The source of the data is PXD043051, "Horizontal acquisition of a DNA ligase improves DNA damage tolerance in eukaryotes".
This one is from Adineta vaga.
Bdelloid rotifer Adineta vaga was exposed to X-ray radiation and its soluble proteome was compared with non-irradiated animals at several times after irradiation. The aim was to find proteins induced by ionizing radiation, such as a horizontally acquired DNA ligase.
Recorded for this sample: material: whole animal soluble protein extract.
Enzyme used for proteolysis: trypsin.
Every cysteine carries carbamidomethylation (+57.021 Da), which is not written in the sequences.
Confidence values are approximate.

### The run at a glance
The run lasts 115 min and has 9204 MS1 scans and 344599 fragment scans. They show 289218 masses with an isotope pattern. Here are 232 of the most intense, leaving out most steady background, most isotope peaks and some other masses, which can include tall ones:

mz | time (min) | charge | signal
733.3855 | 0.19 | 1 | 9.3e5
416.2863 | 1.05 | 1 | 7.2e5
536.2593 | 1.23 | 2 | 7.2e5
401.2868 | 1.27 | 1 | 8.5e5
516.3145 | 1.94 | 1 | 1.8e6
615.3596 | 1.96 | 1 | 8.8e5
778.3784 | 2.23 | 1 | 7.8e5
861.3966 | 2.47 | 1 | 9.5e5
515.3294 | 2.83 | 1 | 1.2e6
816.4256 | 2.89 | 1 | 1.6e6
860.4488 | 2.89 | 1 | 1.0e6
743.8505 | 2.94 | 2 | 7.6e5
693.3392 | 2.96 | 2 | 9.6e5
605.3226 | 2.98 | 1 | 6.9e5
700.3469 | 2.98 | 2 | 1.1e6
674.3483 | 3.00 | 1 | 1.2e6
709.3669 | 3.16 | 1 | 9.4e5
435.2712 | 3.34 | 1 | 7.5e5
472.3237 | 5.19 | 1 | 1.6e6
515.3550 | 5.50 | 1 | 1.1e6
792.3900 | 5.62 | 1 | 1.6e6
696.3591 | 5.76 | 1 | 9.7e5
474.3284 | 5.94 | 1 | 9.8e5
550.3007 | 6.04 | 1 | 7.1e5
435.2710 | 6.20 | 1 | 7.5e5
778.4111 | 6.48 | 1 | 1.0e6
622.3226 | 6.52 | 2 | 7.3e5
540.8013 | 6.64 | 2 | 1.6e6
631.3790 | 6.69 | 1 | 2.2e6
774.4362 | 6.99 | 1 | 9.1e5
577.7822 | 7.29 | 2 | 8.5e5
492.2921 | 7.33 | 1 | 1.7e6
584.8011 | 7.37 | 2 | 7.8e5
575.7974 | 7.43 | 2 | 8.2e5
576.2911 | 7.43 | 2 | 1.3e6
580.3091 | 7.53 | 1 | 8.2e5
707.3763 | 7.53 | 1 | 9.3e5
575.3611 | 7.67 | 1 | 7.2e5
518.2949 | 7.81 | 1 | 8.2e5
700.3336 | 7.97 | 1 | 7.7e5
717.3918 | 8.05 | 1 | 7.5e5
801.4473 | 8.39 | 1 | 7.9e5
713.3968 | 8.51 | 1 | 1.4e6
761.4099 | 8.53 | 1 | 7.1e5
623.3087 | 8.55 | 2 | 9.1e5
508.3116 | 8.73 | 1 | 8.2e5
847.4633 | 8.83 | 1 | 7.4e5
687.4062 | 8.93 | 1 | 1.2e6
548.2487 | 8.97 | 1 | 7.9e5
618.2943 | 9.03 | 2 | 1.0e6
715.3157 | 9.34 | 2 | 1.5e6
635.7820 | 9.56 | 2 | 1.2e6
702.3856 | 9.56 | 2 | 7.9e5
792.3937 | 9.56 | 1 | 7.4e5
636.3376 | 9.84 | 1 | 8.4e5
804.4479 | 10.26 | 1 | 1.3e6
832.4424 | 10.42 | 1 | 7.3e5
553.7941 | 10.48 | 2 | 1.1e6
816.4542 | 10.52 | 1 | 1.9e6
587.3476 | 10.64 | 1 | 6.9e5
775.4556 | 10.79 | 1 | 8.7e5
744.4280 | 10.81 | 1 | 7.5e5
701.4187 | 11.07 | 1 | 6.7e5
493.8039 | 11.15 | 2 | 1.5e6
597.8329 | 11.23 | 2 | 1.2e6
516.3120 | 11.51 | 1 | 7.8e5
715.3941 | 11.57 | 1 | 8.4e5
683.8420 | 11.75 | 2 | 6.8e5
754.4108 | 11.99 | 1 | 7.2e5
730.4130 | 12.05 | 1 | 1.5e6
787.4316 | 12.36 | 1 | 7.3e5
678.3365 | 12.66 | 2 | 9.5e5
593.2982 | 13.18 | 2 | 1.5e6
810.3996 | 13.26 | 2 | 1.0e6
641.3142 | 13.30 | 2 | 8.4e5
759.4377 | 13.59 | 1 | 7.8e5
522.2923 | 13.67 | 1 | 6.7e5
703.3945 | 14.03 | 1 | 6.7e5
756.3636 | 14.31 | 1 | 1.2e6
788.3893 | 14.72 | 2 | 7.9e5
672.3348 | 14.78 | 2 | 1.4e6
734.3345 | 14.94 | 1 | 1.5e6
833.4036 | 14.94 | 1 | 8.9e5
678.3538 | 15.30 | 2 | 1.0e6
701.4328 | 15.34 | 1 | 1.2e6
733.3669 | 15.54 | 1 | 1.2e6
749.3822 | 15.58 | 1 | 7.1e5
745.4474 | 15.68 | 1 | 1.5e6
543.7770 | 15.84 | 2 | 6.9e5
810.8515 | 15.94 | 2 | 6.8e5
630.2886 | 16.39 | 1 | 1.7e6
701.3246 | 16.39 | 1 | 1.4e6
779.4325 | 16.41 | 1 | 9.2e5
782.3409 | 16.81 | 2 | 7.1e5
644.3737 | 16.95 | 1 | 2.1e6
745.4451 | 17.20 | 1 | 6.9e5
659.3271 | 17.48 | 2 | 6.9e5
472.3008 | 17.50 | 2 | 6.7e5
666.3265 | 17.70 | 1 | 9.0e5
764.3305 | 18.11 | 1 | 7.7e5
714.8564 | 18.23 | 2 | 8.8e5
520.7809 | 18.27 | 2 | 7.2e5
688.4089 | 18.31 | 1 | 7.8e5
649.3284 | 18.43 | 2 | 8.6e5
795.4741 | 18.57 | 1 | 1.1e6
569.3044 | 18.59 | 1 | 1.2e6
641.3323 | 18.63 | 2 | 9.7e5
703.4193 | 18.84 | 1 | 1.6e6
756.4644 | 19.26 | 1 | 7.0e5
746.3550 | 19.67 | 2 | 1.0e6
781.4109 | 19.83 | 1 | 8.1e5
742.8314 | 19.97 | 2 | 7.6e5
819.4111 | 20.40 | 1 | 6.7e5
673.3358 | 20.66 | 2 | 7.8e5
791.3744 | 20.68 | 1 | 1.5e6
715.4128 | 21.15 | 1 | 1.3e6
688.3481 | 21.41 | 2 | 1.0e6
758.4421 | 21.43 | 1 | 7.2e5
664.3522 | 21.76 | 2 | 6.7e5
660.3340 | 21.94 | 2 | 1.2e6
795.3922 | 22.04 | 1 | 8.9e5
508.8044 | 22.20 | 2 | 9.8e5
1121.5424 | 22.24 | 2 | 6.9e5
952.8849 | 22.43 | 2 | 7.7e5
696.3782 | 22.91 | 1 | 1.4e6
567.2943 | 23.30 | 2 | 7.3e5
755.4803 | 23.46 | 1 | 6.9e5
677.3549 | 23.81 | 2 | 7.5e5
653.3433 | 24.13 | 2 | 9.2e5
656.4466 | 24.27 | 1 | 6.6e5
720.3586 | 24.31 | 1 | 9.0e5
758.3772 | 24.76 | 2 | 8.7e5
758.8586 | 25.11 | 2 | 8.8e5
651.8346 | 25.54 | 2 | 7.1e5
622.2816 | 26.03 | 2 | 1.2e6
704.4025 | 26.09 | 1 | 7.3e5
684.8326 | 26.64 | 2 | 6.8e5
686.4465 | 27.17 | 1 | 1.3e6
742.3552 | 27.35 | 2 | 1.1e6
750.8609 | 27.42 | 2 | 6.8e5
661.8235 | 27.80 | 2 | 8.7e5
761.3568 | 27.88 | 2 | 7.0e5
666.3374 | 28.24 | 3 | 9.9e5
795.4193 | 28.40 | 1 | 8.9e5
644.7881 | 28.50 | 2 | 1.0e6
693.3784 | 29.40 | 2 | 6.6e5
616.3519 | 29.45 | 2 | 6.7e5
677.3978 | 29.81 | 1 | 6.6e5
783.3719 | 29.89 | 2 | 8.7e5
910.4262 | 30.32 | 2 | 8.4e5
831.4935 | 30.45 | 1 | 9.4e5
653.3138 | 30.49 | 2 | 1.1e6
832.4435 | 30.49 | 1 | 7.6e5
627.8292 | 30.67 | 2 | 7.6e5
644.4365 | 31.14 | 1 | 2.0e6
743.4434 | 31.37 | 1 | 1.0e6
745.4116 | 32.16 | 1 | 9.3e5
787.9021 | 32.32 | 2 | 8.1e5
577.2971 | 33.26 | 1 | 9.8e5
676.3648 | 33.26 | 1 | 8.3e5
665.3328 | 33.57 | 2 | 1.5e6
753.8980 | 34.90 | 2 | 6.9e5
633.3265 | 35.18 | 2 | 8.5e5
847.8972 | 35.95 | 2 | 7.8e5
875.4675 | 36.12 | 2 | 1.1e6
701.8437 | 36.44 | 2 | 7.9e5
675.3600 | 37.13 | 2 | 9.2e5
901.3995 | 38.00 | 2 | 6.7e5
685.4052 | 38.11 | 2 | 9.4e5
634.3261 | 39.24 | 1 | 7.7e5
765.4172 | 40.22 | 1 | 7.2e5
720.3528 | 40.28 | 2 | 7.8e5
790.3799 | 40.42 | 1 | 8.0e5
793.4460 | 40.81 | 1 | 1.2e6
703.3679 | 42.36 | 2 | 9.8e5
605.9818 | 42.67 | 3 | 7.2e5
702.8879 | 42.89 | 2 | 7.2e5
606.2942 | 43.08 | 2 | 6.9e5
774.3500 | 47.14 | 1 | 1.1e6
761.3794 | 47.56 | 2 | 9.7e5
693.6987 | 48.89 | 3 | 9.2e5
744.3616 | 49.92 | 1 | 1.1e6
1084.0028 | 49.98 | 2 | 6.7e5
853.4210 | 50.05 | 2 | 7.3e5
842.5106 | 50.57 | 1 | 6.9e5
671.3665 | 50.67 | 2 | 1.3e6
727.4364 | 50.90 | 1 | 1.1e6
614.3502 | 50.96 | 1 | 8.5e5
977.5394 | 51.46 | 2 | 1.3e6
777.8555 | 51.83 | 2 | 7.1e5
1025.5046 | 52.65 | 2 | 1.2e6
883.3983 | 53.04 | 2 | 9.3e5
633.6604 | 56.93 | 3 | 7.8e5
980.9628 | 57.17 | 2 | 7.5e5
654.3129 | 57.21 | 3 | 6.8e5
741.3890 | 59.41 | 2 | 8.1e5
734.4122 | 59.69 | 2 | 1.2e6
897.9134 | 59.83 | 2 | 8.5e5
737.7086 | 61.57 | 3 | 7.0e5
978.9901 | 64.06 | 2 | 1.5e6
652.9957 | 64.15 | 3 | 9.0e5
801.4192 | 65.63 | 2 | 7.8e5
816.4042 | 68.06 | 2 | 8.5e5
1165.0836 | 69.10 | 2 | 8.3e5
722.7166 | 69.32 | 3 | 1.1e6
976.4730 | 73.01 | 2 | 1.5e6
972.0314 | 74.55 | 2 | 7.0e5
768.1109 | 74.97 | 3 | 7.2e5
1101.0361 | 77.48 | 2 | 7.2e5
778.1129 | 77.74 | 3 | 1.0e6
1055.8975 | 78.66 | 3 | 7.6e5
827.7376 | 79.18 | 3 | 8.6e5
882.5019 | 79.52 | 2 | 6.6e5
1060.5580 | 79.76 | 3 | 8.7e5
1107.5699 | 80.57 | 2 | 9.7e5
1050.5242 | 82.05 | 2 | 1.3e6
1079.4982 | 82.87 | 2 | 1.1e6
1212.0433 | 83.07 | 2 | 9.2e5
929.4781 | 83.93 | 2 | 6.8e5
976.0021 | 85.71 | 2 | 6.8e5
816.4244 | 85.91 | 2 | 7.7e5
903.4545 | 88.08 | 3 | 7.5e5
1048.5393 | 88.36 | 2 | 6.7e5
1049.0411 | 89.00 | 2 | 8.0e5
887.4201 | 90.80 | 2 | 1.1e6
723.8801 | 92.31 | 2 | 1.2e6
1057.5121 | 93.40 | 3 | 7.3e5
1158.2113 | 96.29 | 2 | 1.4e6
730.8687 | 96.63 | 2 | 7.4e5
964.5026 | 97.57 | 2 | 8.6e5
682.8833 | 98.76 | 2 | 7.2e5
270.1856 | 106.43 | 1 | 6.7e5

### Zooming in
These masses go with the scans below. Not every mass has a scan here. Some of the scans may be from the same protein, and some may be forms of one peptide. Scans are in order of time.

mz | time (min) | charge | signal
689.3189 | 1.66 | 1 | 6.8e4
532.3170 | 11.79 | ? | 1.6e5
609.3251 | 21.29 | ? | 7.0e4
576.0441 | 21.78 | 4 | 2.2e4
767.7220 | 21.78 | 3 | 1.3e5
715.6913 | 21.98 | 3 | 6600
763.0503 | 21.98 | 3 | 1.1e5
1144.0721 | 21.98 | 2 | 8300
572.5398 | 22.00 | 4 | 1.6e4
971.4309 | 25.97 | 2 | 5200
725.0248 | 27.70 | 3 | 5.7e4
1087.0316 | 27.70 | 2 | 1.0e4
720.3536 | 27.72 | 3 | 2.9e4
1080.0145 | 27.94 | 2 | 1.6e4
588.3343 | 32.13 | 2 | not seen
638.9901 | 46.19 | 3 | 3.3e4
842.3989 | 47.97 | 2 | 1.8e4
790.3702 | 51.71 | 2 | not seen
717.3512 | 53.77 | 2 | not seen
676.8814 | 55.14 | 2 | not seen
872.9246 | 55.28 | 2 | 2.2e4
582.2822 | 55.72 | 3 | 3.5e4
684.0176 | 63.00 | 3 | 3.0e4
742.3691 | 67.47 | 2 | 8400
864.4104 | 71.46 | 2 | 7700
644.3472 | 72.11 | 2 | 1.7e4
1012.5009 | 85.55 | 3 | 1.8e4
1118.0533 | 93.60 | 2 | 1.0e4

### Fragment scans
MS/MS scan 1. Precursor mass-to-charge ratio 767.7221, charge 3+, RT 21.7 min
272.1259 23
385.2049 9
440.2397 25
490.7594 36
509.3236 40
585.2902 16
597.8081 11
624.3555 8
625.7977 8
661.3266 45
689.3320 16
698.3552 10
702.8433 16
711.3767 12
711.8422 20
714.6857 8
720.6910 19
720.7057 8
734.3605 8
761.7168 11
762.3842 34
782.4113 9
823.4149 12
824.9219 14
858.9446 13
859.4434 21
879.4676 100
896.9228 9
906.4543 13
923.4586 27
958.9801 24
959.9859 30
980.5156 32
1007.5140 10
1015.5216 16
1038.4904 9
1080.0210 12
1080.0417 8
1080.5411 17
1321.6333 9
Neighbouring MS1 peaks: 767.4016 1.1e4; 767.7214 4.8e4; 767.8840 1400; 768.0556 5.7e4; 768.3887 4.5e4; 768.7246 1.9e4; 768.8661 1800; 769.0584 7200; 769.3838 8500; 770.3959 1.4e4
Likeliest peptide: unknown

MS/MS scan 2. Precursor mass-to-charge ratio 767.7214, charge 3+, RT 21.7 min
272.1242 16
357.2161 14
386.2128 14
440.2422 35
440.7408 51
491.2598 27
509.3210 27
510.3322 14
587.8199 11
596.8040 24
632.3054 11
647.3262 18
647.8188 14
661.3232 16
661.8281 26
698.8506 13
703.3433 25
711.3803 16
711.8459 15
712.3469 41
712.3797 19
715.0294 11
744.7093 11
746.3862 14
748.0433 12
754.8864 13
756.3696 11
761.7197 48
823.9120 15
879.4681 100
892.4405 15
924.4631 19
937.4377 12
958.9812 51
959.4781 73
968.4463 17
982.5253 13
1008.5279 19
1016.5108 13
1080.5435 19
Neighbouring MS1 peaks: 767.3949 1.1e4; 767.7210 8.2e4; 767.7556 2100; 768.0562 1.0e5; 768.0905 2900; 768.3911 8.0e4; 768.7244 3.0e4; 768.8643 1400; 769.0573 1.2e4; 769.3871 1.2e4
Likeliest peptide: unknown

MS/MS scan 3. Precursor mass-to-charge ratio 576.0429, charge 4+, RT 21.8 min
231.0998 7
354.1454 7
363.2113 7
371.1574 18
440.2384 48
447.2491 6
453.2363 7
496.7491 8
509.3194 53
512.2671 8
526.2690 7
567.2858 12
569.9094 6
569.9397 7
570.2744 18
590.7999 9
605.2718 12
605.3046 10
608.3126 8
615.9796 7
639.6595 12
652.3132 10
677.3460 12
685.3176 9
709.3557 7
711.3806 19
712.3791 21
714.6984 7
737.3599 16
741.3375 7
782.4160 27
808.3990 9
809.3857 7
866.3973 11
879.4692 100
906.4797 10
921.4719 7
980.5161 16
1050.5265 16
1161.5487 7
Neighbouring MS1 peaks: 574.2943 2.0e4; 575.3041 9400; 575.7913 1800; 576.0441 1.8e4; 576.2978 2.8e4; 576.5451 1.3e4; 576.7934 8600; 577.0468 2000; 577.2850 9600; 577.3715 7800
Likeliest peptide: unidentified

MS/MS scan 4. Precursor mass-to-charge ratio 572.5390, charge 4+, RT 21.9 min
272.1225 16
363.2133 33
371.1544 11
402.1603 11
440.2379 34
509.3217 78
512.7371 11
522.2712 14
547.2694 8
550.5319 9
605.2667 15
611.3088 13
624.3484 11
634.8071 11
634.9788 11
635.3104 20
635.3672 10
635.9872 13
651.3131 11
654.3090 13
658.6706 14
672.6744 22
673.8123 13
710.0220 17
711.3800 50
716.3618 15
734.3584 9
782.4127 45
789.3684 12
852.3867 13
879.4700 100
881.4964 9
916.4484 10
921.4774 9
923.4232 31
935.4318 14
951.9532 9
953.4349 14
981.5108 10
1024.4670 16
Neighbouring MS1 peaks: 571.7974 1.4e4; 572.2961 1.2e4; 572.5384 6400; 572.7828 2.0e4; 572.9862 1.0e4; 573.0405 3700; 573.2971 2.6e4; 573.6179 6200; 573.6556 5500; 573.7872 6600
Likeliest peptide: AAELAEAHITGQDTPASDPHKK (0.90)
From: Uncharacterized protein (EDS130_LOCUS34954, A0A813QR69, Adineta ricciae)
Identified fragments:
  509.3217 y(4)
  624.3484 y(5)
  711.3800 y(6)
  782.4127 y(7)
  879.4700 y(8)
  440.2379 y(8)^2
  916.4484 y(17)^2
  611.3088 y(17)^3
  951.9532 y(18)^2
  634.9788 y(18)^3
  672.6744 y(19)^3
  272.1225 b(3)
  654.3090 b(13)^2
  363.2133 int(PHK)
  371.1544 int(PASD)
  402.1603 int(TGQD)
  605.2667 int(PASDPH)
  635.3104 y(18)^3 M+1

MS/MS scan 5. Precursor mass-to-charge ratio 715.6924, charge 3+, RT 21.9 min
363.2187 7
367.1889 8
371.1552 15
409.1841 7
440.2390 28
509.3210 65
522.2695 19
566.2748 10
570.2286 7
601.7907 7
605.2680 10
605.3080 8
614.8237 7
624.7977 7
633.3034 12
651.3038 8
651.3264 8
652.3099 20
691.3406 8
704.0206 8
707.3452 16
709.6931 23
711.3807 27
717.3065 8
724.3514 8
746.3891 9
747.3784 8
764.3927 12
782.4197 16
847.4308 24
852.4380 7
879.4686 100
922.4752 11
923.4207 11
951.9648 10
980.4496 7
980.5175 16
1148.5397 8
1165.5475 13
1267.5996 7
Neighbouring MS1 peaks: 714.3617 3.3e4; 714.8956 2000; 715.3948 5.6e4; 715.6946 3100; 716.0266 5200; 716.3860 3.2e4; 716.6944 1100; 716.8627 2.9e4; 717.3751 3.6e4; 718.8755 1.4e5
Compared with scan 4, the neutral mass is about 142.07 Da lighter. The two peak together, so the shorter may have broken off the longer in the ion source. The peaks in common include scan 4's y(4), y(6), y(7), y(8), y(8)^2 and y(18)^2.
Likeliest peptide: ELAEAHITGQDTPASDPHKK (0.90)
From: Uncharacterized protein (EDS130_LOCUS34954, A0A813QR69, Adineta ricciae)
Identified fragments:
  509.3210 y(4)
  711.3807 y(6)
  782.4197 y(7)
  879.4686 y(8)
  440.2390 y(8)^2
  980.5175 y(9)
  691.3406 y(13)^2
  951.9648 y(18)^2
  651.3038 b(6)
  764.3927 b(7)
  922.4752 b(9)
  1165.5475 b(11)
  633.3034 b(6)-18
  746.3891 b(7)-18
  847.4308 b(8)-18
  1148.5397 b(11)-17
  624.7977 b(12)-18^2
  709.6931 p-18^3
  371.1552 int(PASD)
  409.1841 int(AEAH)
  605.2680 int(PASDPH)

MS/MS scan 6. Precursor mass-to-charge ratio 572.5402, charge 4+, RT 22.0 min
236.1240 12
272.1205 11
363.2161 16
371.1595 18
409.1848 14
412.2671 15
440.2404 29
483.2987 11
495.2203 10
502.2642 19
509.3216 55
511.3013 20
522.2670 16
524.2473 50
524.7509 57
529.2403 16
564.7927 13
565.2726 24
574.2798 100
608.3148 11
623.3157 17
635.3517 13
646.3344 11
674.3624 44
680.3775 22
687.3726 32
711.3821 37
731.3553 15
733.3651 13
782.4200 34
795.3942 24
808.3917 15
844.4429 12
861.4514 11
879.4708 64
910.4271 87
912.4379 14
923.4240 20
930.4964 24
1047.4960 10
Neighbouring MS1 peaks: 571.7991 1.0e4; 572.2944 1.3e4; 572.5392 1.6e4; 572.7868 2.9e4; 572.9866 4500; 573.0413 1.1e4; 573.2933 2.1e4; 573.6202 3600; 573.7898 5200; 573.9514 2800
The same precursor as scan 4 and at about the same time. Recurring here: that scan's y(4), y(6), y(7), y(8) and y(8)^2.
Likeliest peptide: AAELAEAHITGQDTPASDPHKK (0.90)
From: Uncharacterized protein (EDS130_LOCUS34954, A0A813QR69, Adineta ricciae)
Identified fragments:
  412.2671 y(3)
  509.3216 y(4)
  711.3821 y(6)
  782.4200 y(7)
  879.4708 y(8)
  440.2404 y(8)^2
  363.2161 int(PHK)
  371.1595 int(PASD)
  409.1848 int(AEAH)

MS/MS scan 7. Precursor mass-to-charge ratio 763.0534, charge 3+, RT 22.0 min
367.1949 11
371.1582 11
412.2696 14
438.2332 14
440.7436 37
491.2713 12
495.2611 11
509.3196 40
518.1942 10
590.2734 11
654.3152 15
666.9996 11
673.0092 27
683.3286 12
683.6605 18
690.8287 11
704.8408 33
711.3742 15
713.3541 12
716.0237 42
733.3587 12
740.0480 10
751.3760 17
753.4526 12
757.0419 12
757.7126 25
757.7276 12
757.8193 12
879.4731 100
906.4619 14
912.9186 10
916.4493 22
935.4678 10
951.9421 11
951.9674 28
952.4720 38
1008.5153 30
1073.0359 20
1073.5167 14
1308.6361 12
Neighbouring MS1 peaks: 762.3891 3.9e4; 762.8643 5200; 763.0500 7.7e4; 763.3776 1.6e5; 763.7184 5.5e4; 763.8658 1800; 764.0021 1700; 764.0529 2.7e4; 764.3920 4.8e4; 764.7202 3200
Same neutral mass as scan 6, in a different charge state and at about the same time. The peaks in common include that scan's y(3), y(4), y(6) and y(8).
Likeliest peptide: AAELAEAHITGQDTPASDPHKK (0.90)
From: Uncharacterized protein (EDS130_LOCUS34954, A0A813QR69, Adineta ricciae)
Identified fragments:
  412.2696 y(3)
  509.3196 y(4)
  711.3742 y(6)
  879.4731 y(8)
  916.4493 y(17)^2
  951.9674 y(18)^2
  1008.5153 y(19)^2
  1073.0359 y(20)^2
  906.4619 b(9)
  654.3152 b(13)^2
  704.8408 b(14)^2
  367.1949 b(4)-18
  438.2332 b(5)-18
  495.2611 b(10)-18^2
  757.0419 p-18^3
  371.1582 int(PASD)
  952.4720 y(18)^2 M+1

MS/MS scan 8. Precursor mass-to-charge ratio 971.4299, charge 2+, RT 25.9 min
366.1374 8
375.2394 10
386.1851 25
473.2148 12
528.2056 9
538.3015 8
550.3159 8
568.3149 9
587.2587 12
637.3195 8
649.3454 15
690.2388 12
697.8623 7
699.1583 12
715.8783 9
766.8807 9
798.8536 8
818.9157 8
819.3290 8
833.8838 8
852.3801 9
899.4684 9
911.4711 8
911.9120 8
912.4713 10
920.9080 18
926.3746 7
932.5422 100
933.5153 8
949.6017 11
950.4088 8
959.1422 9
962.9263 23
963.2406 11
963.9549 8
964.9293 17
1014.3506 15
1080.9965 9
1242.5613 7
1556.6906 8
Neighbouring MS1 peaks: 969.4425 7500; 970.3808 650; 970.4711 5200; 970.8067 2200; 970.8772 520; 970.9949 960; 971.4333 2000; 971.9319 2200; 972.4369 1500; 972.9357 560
Likeliest peptide: THFSNNTESEQEYSLR (0.90)
From: Uncharacterized protein (EDS130_LOCUS45252, A0A815VVM6, Adineta ricciae)
Identified fragments:
  375.2394 y(3)
  538.3015 y(4)
  1556.6906 y(13)
  852.3801 y(14)^2
  920.9080 y(15)^2
  386.1851 b(3)
  473.2148 b(4)
  587.2587 b(5)
  911.9120 y(15)-18^2
  819.3290 b(14)-17^2
  962.9263 p-17^2

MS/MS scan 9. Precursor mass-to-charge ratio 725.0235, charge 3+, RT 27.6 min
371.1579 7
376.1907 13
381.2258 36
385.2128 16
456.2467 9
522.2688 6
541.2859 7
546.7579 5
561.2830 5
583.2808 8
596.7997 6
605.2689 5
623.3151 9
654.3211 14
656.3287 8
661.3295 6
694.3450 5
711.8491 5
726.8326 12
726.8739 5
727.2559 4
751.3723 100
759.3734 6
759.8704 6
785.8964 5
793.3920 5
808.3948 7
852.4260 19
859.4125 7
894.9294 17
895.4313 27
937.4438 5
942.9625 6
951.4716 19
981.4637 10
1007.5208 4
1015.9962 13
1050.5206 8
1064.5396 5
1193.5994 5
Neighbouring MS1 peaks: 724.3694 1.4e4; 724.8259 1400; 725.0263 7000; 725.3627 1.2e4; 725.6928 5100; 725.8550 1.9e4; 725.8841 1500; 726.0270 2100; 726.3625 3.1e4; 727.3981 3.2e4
Likeliest peptide: no confident match

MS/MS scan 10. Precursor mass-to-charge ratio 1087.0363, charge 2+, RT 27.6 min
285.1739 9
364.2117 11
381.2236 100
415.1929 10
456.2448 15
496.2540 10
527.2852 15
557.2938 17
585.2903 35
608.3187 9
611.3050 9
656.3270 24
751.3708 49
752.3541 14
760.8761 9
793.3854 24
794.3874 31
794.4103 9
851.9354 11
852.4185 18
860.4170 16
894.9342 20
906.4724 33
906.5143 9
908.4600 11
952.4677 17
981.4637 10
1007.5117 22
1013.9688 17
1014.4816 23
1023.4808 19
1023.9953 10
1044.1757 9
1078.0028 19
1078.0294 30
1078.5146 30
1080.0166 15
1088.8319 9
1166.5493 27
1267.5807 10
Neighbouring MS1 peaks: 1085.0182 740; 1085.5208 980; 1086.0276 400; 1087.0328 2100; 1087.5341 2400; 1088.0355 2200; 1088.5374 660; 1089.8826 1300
Likeliest peptide: unassigned

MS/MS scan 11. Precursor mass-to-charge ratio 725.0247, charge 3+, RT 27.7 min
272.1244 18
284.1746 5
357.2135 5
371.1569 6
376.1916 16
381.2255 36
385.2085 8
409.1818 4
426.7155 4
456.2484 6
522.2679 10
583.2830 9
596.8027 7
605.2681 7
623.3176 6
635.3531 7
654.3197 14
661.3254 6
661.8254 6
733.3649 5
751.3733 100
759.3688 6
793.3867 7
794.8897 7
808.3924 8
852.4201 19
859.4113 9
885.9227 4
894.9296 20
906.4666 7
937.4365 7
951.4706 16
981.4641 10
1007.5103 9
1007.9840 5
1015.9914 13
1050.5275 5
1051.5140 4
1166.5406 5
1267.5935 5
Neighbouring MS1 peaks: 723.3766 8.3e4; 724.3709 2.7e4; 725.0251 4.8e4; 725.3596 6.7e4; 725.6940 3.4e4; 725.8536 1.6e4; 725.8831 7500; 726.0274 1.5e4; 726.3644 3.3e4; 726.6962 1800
Likeliest peptide: no reliable match

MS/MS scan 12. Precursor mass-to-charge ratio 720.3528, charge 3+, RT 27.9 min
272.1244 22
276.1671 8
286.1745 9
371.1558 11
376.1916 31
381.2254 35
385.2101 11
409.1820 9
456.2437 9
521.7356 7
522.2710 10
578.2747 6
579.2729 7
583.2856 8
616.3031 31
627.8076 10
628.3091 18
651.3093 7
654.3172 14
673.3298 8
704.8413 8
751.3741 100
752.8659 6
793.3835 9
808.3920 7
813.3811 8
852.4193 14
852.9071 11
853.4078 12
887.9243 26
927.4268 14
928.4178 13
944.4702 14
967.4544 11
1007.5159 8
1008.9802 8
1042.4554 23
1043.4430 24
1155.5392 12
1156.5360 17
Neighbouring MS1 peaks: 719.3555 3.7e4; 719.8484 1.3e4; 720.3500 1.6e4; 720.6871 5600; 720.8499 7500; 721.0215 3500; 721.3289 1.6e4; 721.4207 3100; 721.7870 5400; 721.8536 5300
Relative to scan 4, the neutral mass is about 128.09 Da lighter. The peaks in common include scan 4's b(3). Shifted by that mass, divided by the ion's charge: scan 4's y(4) to 381.2254 (y(3) here), y(6) to 583.2856 (y(5) here), y(7) to 654.3172 (y(6) here), y(8) to 751.3741 (y(7) here), y(8)^2 to 376.1916 (y(7)^2 here).
Likeliest peptide: AAELAEAHITGQDTPASDPHK (0.99)
From: Uncharacterized protein (EDS130_LOCUS34954, A0A813QR69, Adineta ricciae)
Identified fragments:
  381.2254 y(3)
  583.2856 y(5)
  654.3172 y(6)
  751.3741 y(7)
  376.1916 y(7)^2
  852.4193 y(8)
  967.4544 y(9)
  887.9243 y(17)^2
  944.4702 y(18)^2
  1008.9802 y(19)^2
  272.1244 b(3)
  385.2101 b(4)
  456.2437 b(5)
  793.3835 b(8)
  1007.5159 b(10)
  704.8413 b(14)^2
  371.1558 int(PASD)
  409.1820 int(AEAH)

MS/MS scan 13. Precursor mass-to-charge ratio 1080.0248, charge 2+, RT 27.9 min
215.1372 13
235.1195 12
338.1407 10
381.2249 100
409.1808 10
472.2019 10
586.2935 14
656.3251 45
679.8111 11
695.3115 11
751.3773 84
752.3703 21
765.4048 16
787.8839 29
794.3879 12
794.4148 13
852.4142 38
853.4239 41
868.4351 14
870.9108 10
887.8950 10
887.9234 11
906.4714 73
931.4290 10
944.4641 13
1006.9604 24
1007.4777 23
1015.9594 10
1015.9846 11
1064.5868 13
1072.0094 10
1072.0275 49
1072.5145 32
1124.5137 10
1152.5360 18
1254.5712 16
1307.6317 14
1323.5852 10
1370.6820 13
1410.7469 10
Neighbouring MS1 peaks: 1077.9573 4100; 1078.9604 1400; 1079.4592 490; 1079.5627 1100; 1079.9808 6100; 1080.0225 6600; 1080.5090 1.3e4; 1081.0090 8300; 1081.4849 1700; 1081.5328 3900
The same neutral mass as scan 12, at another charge and at about the same time. The peaks in common include that scan's y(3), y(7), y(8), y(17)^2 and y(18)^2.
Likeliest peptide: AAELAEAHITGQDTPASDPHK (0.99)
From: Uncharacterized protein (EDS130_LOCUS34954, A0A813QR69, Adineta ricciae)
Identified fragments:
  381.2249 y(3)
  751.3773 y(7)
  852.4142 y(8)
  1152.5360 y(11)
  752.3703 y(14)^2
  787.8839 y(15)^2
  887.9234 y(17)^2
  944.4641 y(18)^2
  656.3251 b(7)
  906.4714 b(9)
  1307.6317 b(13)
  1006.9604 b(20)^2
  235.1195 int(PH)
  409.1808 int(AEAH)
  853.4239 y(8) M+1

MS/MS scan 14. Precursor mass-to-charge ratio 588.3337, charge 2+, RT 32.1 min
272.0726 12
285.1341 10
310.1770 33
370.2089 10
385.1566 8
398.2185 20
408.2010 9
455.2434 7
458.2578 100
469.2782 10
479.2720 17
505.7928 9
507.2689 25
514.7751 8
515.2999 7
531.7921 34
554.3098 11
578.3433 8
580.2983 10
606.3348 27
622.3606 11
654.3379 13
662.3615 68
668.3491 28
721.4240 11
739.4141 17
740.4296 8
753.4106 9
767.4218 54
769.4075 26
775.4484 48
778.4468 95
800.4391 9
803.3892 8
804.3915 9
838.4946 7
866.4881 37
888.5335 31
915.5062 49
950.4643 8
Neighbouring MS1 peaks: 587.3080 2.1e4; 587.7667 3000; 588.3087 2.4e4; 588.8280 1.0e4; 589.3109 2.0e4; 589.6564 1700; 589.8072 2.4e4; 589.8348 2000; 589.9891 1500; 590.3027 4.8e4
Likeliest peptide: IFHGVNVVYK (0.99)
From: Uncharacterized protein (EDS130_LOCUS11307, A0A813P3F6, Adineta ricciae)
Identified fragments:
  310.1770 y(2)
  622.3606 y(5)
  721.4240 y(6)
  778.4468 y(7)
  915.5062 y(8)
  458.2578 y(8)^2
  531.7921 y(9)^2
  398.2185 b(3)
  455.2434 b(4)
  554.3098 b(5)
  668.3491 b(6)
  767.4218 b(7)
  866.4881 b(8)
  838.4946 a(8)
  285.1341 int(FH)
  370.2089 int(GVNV)
  408.2010 int(HGVN)

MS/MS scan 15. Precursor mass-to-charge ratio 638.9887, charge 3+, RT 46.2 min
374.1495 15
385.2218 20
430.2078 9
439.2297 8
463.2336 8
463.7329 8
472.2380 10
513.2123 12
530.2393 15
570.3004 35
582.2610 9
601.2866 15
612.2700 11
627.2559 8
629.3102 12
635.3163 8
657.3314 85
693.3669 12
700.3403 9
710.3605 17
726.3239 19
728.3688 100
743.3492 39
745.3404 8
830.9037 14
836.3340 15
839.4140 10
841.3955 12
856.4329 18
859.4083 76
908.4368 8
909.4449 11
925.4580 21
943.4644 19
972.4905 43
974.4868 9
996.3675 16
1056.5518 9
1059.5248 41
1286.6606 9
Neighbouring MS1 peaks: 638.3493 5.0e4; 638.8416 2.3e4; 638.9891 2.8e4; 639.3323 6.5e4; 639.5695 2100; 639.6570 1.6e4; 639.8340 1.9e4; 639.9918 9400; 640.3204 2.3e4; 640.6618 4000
Likeliest peptide: MIADNLSNISEALMHQK (0.55)
From: Uncharacterized protein (KXQ929_LOCUS34567, A0A819UVS2, Adineta steineri), if the peptide is right
Identified fragments:
  856.4329 y(7)
  943.4644 y(8)
  472.2380 y(8)^2
  1056.5518 y(9)
  629.3102 y(11)^2
  745.3404 b(7)
  859.4083 b(8)
  972.4905 b(9)
  1059.5248 b(10)
  710.3605 y(6)-17
  839.4140 y(7)-17
  925.4580 y(8)-18
  463.2336 y(8)-18^2
  841.3955 b(8)-18
  463.7329 y(8)-18^2 M+1

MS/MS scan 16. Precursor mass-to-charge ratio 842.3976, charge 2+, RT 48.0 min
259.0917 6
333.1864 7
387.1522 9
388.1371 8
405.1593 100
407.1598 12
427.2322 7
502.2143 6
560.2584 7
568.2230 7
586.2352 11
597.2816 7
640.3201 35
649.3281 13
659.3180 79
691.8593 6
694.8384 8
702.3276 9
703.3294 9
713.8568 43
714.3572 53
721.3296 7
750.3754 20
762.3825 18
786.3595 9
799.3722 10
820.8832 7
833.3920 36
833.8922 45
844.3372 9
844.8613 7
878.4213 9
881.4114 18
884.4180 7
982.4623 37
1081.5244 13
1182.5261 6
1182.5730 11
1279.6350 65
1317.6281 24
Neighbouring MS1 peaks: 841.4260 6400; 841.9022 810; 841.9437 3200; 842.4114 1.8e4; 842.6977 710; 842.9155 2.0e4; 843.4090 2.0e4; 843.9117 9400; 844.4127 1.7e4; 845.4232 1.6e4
Likeliest peptide: CPFPTVSM(+15.99)VTQSTGR (0.99)
From: Uncharacterized protein (OXD698_LOCUS44305, A0A820FN91, Adineta steineri)
Identified fragments:
  333.1864 y(3)
  649.3281 y(6)
  982.4623 y(9)
  1081.5244 y(10)
  1182.5730 y(11)
  1279.6350 y(12)
  640.3201 y(12)^2
  713.8568 y(13)^2
  762.3825 y(14)^2
  405.1593 b(3)
  502.2143 b(4)
  702.3276 b(6)
  387.1522 b(3)-18
  833.3920 p-18^2
  833.8922 p-17^2
  714.3572 y(13)^2 M+1

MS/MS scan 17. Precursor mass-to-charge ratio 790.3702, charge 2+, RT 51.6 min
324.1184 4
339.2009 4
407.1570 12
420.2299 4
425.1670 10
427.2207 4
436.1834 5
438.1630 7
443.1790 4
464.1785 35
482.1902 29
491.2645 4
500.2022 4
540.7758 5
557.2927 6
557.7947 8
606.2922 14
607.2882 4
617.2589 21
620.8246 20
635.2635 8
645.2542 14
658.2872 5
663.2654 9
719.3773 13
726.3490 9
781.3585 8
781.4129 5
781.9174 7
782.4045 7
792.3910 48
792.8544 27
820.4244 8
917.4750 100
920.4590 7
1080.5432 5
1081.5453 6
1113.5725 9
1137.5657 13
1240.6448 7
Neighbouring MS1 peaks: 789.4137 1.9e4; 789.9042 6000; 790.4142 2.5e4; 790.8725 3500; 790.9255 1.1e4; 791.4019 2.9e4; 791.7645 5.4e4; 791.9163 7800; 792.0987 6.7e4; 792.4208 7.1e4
Likeliest peptide: EPDTGYPTLDACLK (0.99)
From: Uncharacterized protein (EDS130_LOCUS11307, A0A813P3F6, Adineta ricciae)
Identified fragments:
  420.2299 y(3)
  491.2645 y(4)
  606.2922 y(5)
  719.3773 y(6)
  820.4244 y(7)
  917.4750 y(8)
  1080.5432 y(9)
  540.7758 y(9)^2
  1137.5657 y(10)
  443.1790 b(4)
  500.2022 b(5)
  663.2654 b(6)
  324.1184 b(3)-18
  425.1670 b(4)-18
  482.1902 b(5)-18
  645.2542 b(6)-18
  781.3585 p-18^2
  427.2207 int(PTLD)
  658.2872 int(PTLDAC)
  1081.5453 y(9) M+1

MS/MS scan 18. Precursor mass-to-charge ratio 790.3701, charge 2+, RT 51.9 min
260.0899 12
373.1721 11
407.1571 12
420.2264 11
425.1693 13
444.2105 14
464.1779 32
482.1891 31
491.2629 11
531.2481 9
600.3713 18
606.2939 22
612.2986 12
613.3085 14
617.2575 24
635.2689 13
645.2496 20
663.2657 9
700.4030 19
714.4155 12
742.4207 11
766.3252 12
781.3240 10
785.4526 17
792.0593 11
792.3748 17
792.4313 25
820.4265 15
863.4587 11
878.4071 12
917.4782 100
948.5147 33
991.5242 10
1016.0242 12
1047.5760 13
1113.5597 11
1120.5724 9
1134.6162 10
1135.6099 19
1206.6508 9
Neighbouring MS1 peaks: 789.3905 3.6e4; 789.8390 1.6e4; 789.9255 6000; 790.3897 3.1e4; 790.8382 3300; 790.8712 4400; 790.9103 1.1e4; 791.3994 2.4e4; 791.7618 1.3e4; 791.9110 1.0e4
The same precursor as scan 17 and at about the same time. Recurring here: scan 17's b(6), y(3), y(4), y(5), y(7) and y(8).
Likeliest peptide: EPDTGYPTLDACLK (0.90)
From: Uncharacterized protein (EDS130_LOCUS11307, A0A813P3F6, Adineta ricciae)
Identified fragments:
  420.2264 y(3)
  491.2629 y(4)
  606.2939 y(5)
  820.4265 y(7)
  917.4782 y(8)
  663.2657 b(6)
  425.1693 b(4)-18
  482.1891 b(5)-18
  645.2496 b(6)-18
  635.2689 a(6)

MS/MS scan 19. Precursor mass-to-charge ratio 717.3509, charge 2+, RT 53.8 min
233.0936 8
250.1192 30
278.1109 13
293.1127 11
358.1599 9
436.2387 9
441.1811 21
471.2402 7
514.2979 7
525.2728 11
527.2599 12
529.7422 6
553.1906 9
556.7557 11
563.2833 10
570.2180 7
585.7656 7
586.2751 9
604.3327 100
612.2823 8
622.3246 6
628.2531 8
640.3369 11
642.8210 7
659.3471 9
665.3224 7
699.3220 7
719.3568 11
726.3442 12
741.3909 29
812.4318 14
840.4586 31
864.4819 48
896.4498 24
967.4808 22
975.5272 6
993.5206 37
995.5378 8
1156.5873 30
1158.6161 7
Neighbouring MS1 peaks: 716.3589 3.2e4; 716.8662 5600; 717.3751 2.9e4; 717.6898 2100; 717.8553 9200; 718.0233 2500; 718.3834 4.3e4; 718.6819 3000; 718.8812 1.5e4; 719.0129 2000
Likeliest peptide: NYYEFLPATSTK (0.90)
From: Uncharacterized protein (EDS130_LOCUS11307, A0A813P3F6, Adineta ricciae)
Identified fragments:
  436.2387 y(4)
  604.3327 y(6)
  864.4819 y(8)
  993.5206 y(9)
  1156.5873 y(10)
  278.1109 b(2)
  441.1811 b(3)
  570.2180 b(4)
  975.5272 y(9)-18
  553.1906 b(4)-17
  250.1192 a(2)
  293.1127 int(YE)

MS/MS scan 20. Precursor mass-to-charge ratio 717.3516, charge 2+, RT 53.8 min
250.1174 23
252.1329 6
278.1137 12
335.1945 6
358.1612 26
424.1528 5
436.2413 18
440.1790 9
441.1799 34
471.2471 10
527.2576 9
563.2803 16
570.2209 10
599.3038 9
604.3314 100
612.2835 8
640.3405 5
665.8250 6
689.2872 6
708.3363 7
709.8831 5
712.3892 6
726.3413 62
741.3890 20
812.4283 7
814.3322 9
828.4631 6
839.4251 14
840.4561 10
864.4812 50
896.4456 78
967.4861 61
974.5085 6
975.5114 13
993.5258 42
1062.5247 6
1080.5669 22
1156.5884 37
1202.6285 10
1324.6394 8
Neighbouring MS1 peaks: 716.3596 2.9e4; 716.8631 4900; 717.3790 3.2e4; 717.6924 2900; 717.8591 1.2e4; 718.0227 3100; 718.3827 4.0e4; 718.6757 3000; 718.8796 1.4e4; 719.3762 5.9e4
Same precursor as scan 19 and at about the same time. Shared peaks include scan 19's b(2), b(3), b(4), y(4), y(6), y(8), y(9) and y(10).
Likeliest peptide: NYYEFLPATSTK (0.99)
From: Uncharacterized protein (EDS130_LOCUS11307, A0A813P3F6, Adineta ricciae)
Identified fragments:
  335.1945 y(3)
  436.2413 y(4)
  604.3314 y(6)
  864.4812 y(8)
  993.5258 y(9)
  1156.5884 y(10)
  278.1137 b(2)
  441.1799 b(3)
  570.2209 b(4)
  975.5114 y(9)-18
  424.1528 b(3)-17
  250.1174 a(2)
  440.1790 int(YEF)

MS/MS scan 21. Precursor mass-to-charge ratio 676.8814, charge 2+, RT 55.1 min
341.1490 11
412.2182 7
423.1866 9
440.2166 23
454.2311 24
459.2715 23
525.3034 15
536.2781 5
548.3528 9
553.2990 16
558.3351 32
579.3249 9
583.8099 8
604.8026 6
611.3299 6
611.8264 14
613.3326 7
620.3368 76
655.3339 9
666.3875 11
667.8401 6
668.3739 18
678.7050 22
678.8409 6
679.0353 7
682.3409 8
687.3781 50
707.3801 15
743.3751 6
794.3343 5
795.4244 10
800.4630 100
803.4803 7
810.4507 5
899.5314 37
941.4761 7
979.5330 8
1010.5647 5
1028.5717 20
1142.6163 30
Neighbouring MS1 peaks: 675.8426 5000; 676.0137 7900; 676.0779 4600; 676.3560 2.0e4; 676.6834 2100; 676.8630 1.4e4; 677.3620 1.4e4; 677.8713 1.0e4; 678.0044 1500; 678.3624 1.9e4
Likeliest peptide: LPNEVLEVGGGLR (0.99)
From: Uncharacterized protein (EDS130_LOCUS45252, A0A815VVM6, Adineta ricciae)
Identified fragments:
  459.2715 y(5)
  558.3351 y(6)
  687.3781 y(7)
  800.4630 y(8)
  899.5314 y(9)
  1028.5717 y(10)
  1142.6163 y(11)
  620.3368 y(12)^2
  454.2311 b(4)
  553.2990 b(5)
  666.3875 b(6)
  795.4244 b(7)
  1010.5647 y(10)-18
  611.3299 y(12)-18^2
  611.8264 y(12)-17^2
  525.3034 a(5)
  668.3739 p-17^2
  440.2166 int(PNEV)
  682.3409 int(PNEVLE)

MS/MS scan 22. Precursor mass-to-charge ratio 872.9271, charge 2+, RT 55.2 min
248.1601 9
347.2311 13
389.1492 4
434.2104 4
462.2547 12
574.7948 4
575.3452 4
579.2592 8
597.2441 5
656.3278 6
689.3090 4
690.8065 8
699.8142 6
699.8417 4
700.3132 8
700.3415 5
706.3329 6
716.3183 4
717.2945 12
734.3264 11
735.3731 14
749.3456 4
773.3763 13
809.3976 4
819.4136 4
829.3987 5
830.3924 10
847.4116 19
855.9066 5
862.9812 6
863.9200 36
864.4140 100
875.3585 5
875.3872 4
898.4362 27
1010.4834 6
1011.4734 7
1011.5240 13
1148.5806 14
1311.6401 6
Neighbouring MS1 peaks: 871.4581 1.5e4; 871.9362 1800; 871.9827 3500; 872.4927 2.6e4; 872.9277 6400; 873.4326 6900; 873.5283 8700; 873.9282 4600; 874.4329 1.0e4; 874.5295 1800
Likeliest peptide: QAFSYHIYCIDVTK (0.99)
From: Uncharacterized protein (EDS130_LOCUS11307, A0A813P3F6, Adineta ricciae)
Identified fragments:
  248.1601 y(2)
  347.2311 y(3)
  462.2547 y(4)
  575.3452 y(5)
  735.3731 y(6)
  898.4362 y(7)
  1011.5240 y(8)
  1148.5806 y(9)
  574.7948 y(9)^2
  1311.6401 y(10)
  656.3278 y(10)^2
  699.8417 y(11)^2
  773.3763 y(12)^2
  434.2104 b(4)
  734.3264 b(6)
  847.4116 b(7)
  1010.4834 b(8)
  699.8142 b(11)^2
  749.3456 b(12)^2
  579.2592 b(5)-18
  716.3183 b(6)-18
  717.2945 b(6)-17
  829.3987 b(7)-18
  830.3924 b(7)-17
  690.8065 b(11)-18^2
  706.3329 a(6)
  819.4136 a(7)
  863.9200 p-18^2
  864.4140 p-17^2
  389.1492 int(CID)
  700.3132 b(11)^2 M+1
  700.3415 y(11)^2 M+1

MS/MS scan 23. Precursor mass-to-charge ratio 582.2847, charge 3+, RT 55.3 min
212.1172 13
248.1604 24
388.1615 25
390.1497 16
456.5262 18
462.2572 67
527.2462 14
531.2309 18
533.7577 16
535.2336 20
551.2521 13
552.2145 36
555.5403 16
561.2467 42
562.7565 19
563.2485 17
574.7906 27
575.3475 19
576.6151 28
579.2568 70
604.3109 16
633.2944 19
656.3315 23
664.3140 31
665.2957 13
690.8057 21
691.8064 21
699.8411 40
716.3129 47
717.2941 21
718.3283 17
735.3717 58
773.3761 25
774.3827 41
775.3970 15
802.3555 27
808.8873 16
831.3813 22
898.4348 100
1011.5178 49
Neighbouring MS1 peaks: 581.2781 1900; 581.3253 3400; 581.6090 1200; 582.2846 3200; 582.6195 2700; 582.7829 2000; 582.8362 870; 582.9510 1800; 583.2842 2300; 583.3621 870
Same neutral mass as scan 22, in a different charge state and at about the same time. The peaks in common include that scan's y(5), y(6), y(7), y(8), y(9)^2, y(10)^2, y(11)^2 and y(12)^2.
Likeliest peptide: QAFSYHIYCIDVTK (0.99)
From: Uncharacterized protein (EDS130_LOCUS11307, A0A813P3F6, Adineta ricciae)
Identified fragments:
  248.1604 y(2)
  462.2572 y(4)
  575.3475 y(5)
  735.3717 y(6)
  898.4348 y(7)
  1011.5178 y(8)
  574.7906 y(9)^2
  656.3315 y(10)^2
  699.8411 y(11)^2
  773.3761 y(12)^2
  808.8873 y(13)^2
  579.2568 b(5)-18
  716.3129 b(6)-18
  717.2941 b(6)-17
  633.2944 b(10)-18^2
  690.8057 b(11)-18^2
  576.6151 p-17^3
  388.1615 int(SYH)
  535.2336 int(FSYH)
  552.2145 int(YCID)

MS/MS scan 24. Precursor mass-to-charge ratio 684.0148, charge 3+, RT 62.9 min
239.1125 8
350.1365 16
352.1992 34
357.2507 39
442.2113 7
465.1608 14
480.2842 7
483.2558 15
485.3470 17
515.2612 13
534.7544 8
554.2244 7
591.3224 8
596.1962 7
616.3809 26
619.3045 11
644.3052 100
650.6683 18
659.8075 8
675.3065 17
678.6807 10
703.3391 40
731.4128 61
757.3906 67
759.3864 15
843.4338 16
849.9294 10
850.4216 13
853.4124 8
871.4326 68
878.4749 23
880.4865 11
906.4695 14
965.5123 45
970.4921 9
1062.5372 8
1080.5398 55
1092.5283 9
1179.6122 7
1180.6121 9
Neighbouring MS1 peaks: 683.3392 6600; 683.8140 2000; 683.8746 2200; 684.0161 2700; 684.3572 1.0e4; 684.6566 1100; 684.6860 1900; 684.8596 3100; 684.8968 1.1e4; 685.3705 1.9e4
Likeliest peptide: no reliable match

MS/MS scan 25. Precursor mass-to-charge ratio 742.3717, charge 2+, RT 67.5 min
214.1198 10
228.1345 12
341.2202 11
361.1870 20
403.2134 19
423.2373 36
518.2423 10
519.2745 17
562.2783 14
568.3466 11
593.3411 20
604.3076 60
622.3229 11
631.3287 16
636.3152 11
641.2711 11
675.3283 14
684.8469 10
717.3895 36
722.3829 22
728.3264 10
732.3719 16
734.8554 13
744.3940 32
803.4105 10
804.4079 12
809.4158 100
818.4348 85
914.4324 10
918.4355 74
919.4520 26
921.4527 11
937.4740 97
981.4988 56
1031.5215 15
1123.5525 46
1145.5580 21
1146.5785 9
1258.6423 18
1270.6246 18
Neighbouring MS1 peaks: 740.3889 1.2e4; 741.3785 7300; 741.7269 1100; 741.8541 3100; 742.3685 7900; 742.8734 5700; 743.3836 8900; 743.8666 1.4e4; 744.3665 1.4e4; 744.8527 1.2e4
Likeliest peptide: VNFWQSEAVFTR (0.99)
From: Uncharacterized protein (EDS130_LOCUS45252, A0A815VVM6, Adineta ricciae)
Identified fragments:
  423.2373 y(3)
  593.3411 y(5)
  722.3829 y(6)
  809.4158 y(7)
  937.4740 y(8)
  1123.5525 y(9)
  562.2783 y(9)^2
  1270.6246 y(10)
  214.1198 b(2)
  361.1870 b(3)
  675.3283 b(5)

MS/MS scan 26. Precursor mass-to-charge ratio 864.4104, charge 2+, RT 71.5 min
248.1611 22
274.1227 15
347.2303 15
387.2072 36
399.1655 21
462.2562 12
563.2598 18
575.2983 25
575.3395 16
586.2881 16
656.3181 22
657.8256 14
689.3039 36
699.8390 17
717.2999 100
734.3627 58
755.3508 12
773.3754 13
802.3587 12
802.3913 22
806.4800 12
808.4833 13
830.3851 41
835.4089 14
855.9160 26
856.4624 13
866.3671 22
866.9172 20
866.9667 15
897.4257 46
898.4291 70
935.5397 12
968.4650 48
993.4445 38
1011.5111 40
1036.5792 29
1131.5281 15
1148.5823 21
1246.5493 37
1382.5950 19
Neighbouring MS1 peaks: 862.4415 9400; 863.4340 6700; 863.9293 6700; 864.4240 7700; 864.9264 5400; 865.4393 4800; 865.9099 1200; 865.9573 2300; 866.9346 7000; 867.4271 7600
Compared with scan 23, the neutral mass is about 17.03 Da lighter. Recurring here: scan 23's y(2), y(4), y(5), y(7), y(8), y(10)^2, y(11)^2 and y(12)^2.
Likeliest peptide: (-17.03)-QAFSYHIYCIDVTK (0.99)
From: Uncharacterized protein (EDS130_LOCUS11307, A0A813P3F6, Adineta ricciae)
Identified fragments:
  248.1611 y(2)
  347.2303 y(3)
  462.2562 y(4)
  575.3395 y(5)
  898.4291 y(7)
  1011.5111 y(8)
  1148.5823 y(9)
  656.3181 y(10)^2
  699.8390 y(11)^2
  773.3754 y(12)^2
  717.2999 b(6)
  830.3851 b(7)
  993.4445 b(8)
  399.1655 b(4)-18
  689.3039 a(6)
  802.3913 a(7)
  274.1227 int(CI)

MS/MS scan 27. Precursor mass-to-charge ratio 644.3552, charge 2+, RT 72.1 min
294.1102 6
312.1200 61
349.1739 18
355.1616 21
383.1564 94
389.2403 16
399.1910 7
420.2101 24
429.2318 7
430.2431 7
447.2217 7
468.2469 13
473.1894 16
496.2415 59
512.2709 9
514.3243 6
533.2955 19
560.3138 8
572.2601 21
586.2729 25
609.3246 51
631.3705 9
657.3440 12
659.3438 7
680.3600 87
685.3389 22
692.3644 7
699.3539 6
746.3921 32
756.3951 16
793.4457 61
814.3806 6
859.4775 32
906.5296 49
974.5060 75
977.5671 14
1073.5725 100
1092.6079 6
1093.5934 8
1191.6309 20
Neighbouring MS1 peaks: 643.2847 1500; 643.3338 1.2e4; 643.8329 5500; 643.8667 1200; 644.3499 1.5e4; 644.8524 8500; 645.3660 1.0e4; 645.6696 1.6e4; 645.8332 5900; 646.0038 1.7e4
Likeliest peptide: TIVDLDEIIEK (0.98)
From: Uncharacterized protein (EDS130_LOCUS45252, A0A815VVM6, Adineta ricciae)
Identified fragments:
  389.2403 y(3)
  631.3705 y(5)
  746.3921 y(6)
  859.4775 y(7)
  430.2431 y(7)^2
  974.5060 y(8)
  1073.5725 y(9)
  429.2318 b(4)
  657.3440 b(6)
  473.1894 int(DLDE)

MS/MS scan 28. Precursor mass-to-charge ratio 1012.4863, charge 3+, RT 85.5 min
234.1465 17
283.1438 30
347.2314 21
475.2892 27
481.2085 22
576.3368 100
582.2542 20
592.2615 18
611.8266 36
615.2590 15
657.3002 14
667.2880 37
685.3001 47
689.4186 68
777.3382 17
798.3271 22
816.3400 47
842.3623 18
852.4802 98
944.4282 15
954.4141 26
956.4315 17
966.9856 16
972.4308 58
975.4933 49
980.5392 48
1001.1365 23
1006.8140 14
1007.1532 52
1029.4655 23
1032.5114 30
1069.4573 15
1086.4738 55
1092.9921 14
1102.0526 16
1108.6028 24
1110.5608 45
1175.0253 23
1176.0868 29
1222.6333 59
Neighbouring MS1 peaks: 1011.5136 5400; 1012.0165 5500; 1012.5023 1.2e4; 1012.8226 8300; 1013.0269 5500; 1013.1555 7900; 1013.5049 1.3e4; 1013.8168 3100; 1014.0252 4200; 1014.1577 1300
Likeliest peptide: no confident match

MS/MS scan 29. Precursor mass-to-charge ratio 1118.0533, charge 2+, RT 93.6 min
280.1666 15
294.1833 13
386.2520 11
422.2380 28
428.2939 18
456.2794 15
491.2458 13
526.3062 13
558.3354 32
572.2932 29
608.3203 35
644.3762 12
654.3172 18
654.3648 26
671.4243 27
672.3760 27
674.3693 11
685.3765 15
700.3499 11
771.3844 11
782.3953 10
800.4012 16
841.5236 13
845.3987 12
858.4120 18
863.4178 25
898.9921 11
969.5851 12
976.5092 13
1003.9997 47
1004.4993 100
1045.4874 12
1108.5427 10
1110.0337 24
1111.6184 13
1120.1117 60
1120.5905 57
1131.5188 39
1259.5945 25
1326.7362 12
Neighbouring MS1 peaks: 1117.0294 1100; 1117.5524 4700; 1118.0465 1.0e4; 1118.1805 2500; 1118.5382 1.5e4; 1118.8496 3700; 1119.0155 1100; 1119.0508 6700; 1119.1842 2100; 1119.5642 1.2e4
Likeliest peptide: unidentified

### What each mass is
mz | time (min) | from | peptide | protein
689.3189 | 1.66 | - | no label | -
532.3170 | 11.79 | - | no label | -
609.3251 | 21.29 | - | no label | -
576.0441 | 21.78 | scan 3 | no label | -
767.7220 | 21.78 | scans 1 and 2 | no label | -
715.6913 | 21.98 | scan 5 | ELAEAHITGQDTPASDPHKK | Uncharacterized protein (A0A813QR69)
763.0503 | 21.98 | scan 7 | AAELAEAHITGQDTPASDPHKK | Uncharacterized protein (A0A813QR69)
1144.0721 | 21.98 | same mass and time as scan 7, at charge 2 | AAELAEAHITGQDTPASDPHKK | Uncharacterized protein (A0A813QR69)
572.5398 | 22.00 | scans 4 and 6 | AAELAEAHITGQDTPASDPHKK | Uncharacterized protein (A0A813QR69)
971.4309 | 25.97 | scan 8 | THFSNNTESEQEYSLR | Uncharacterized protein (A0A815VVM6)
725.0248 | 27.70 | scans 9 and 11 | no label | -
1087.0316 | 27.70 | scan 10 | no label | -
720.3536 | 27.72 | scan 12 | AAELAEAHITGQDTPASDPHK | Uncharacterized protein (A0A813QR69)
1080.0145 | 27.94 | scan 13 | AAELAEAHITGQDTPASDPHK | Uncharacterized protein (A0A813QR69)
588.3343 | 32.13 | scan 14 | IFHGVNVVYK | Uncharacterized protein (A0A813P3F6)
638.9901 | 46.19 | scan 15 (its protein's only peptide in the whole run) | MIADNLSNISEALMHQK (uncertain) | Uncharacterized protein (A0A819UVS2), if the peptide is right (rests on one peptide)
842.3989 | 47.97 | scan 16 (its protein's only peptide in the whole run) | CPFPTVSM(+15.99)VTQSTGR | Uncharacterized protein (A0A820FN91) (rests on one peptide)
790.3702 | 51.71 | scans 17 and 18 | EPDTGYPTLDACLK | Uncharacterized protein (A0A813P3F6)
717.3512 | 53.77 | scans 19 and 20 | NYYEFLPATSTK | Uncharacterized protein (A0A813P3F6)
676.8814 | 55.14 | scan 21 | LPNEVLEVGGGLR | Uncharacterized protein (A0A815VVM6)
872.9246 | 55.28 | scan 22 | QAFSYHIYCIDVTK | Uncharacterized protein (A0A813P3F6)
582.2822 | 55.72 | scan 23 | QAFSYHIYCIDVTK | Uncharacterized protein (A0A813P3F6)
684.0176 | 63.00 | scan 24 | no label | -
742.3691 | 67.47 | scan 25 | VNFWQSEAVFTR | Uncharacterized protein (A0A815VVM6)
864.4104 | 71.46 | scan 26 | (-17.03)-QAFSYHIYCIDVTK | Uncharacterized protein (A0A813P3F6)
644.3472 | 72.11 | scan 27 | TIVDLDEIIEK | Uncharacterized protein (A0A815VVM6)
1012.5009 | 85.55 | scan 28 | no label | -
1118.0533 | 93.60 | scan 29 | no label | -

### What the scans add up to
- Scans 4, 5, 6, 7, 12 and 13: 3 peptides of Uncharacterized protein (EDS130_LOCUS34954, A0A813QR69, Adineta ricciae). These scans cover residues 14-35 of its 67 residues.
- Scans 8, 21, 25 and 27: 4 peptides of Uncharacterized protein (EDS130_LOCUS45252, A0A815VVM6, Adineta ricciae). These scans cover residues 57-67, 99-110, 125-140 and 169-181 of its 341 residues.
- Scans 14, 17, 18, 19, 20, 22, 23 and 26: 4 peptides of Uncharacterized protein (EDS130_LOCUS11307, A0A813P3F6, Adineta ricciae). These scans cover residues 42-51, 168-181, 303-316 and 489-500 of its 542 residues.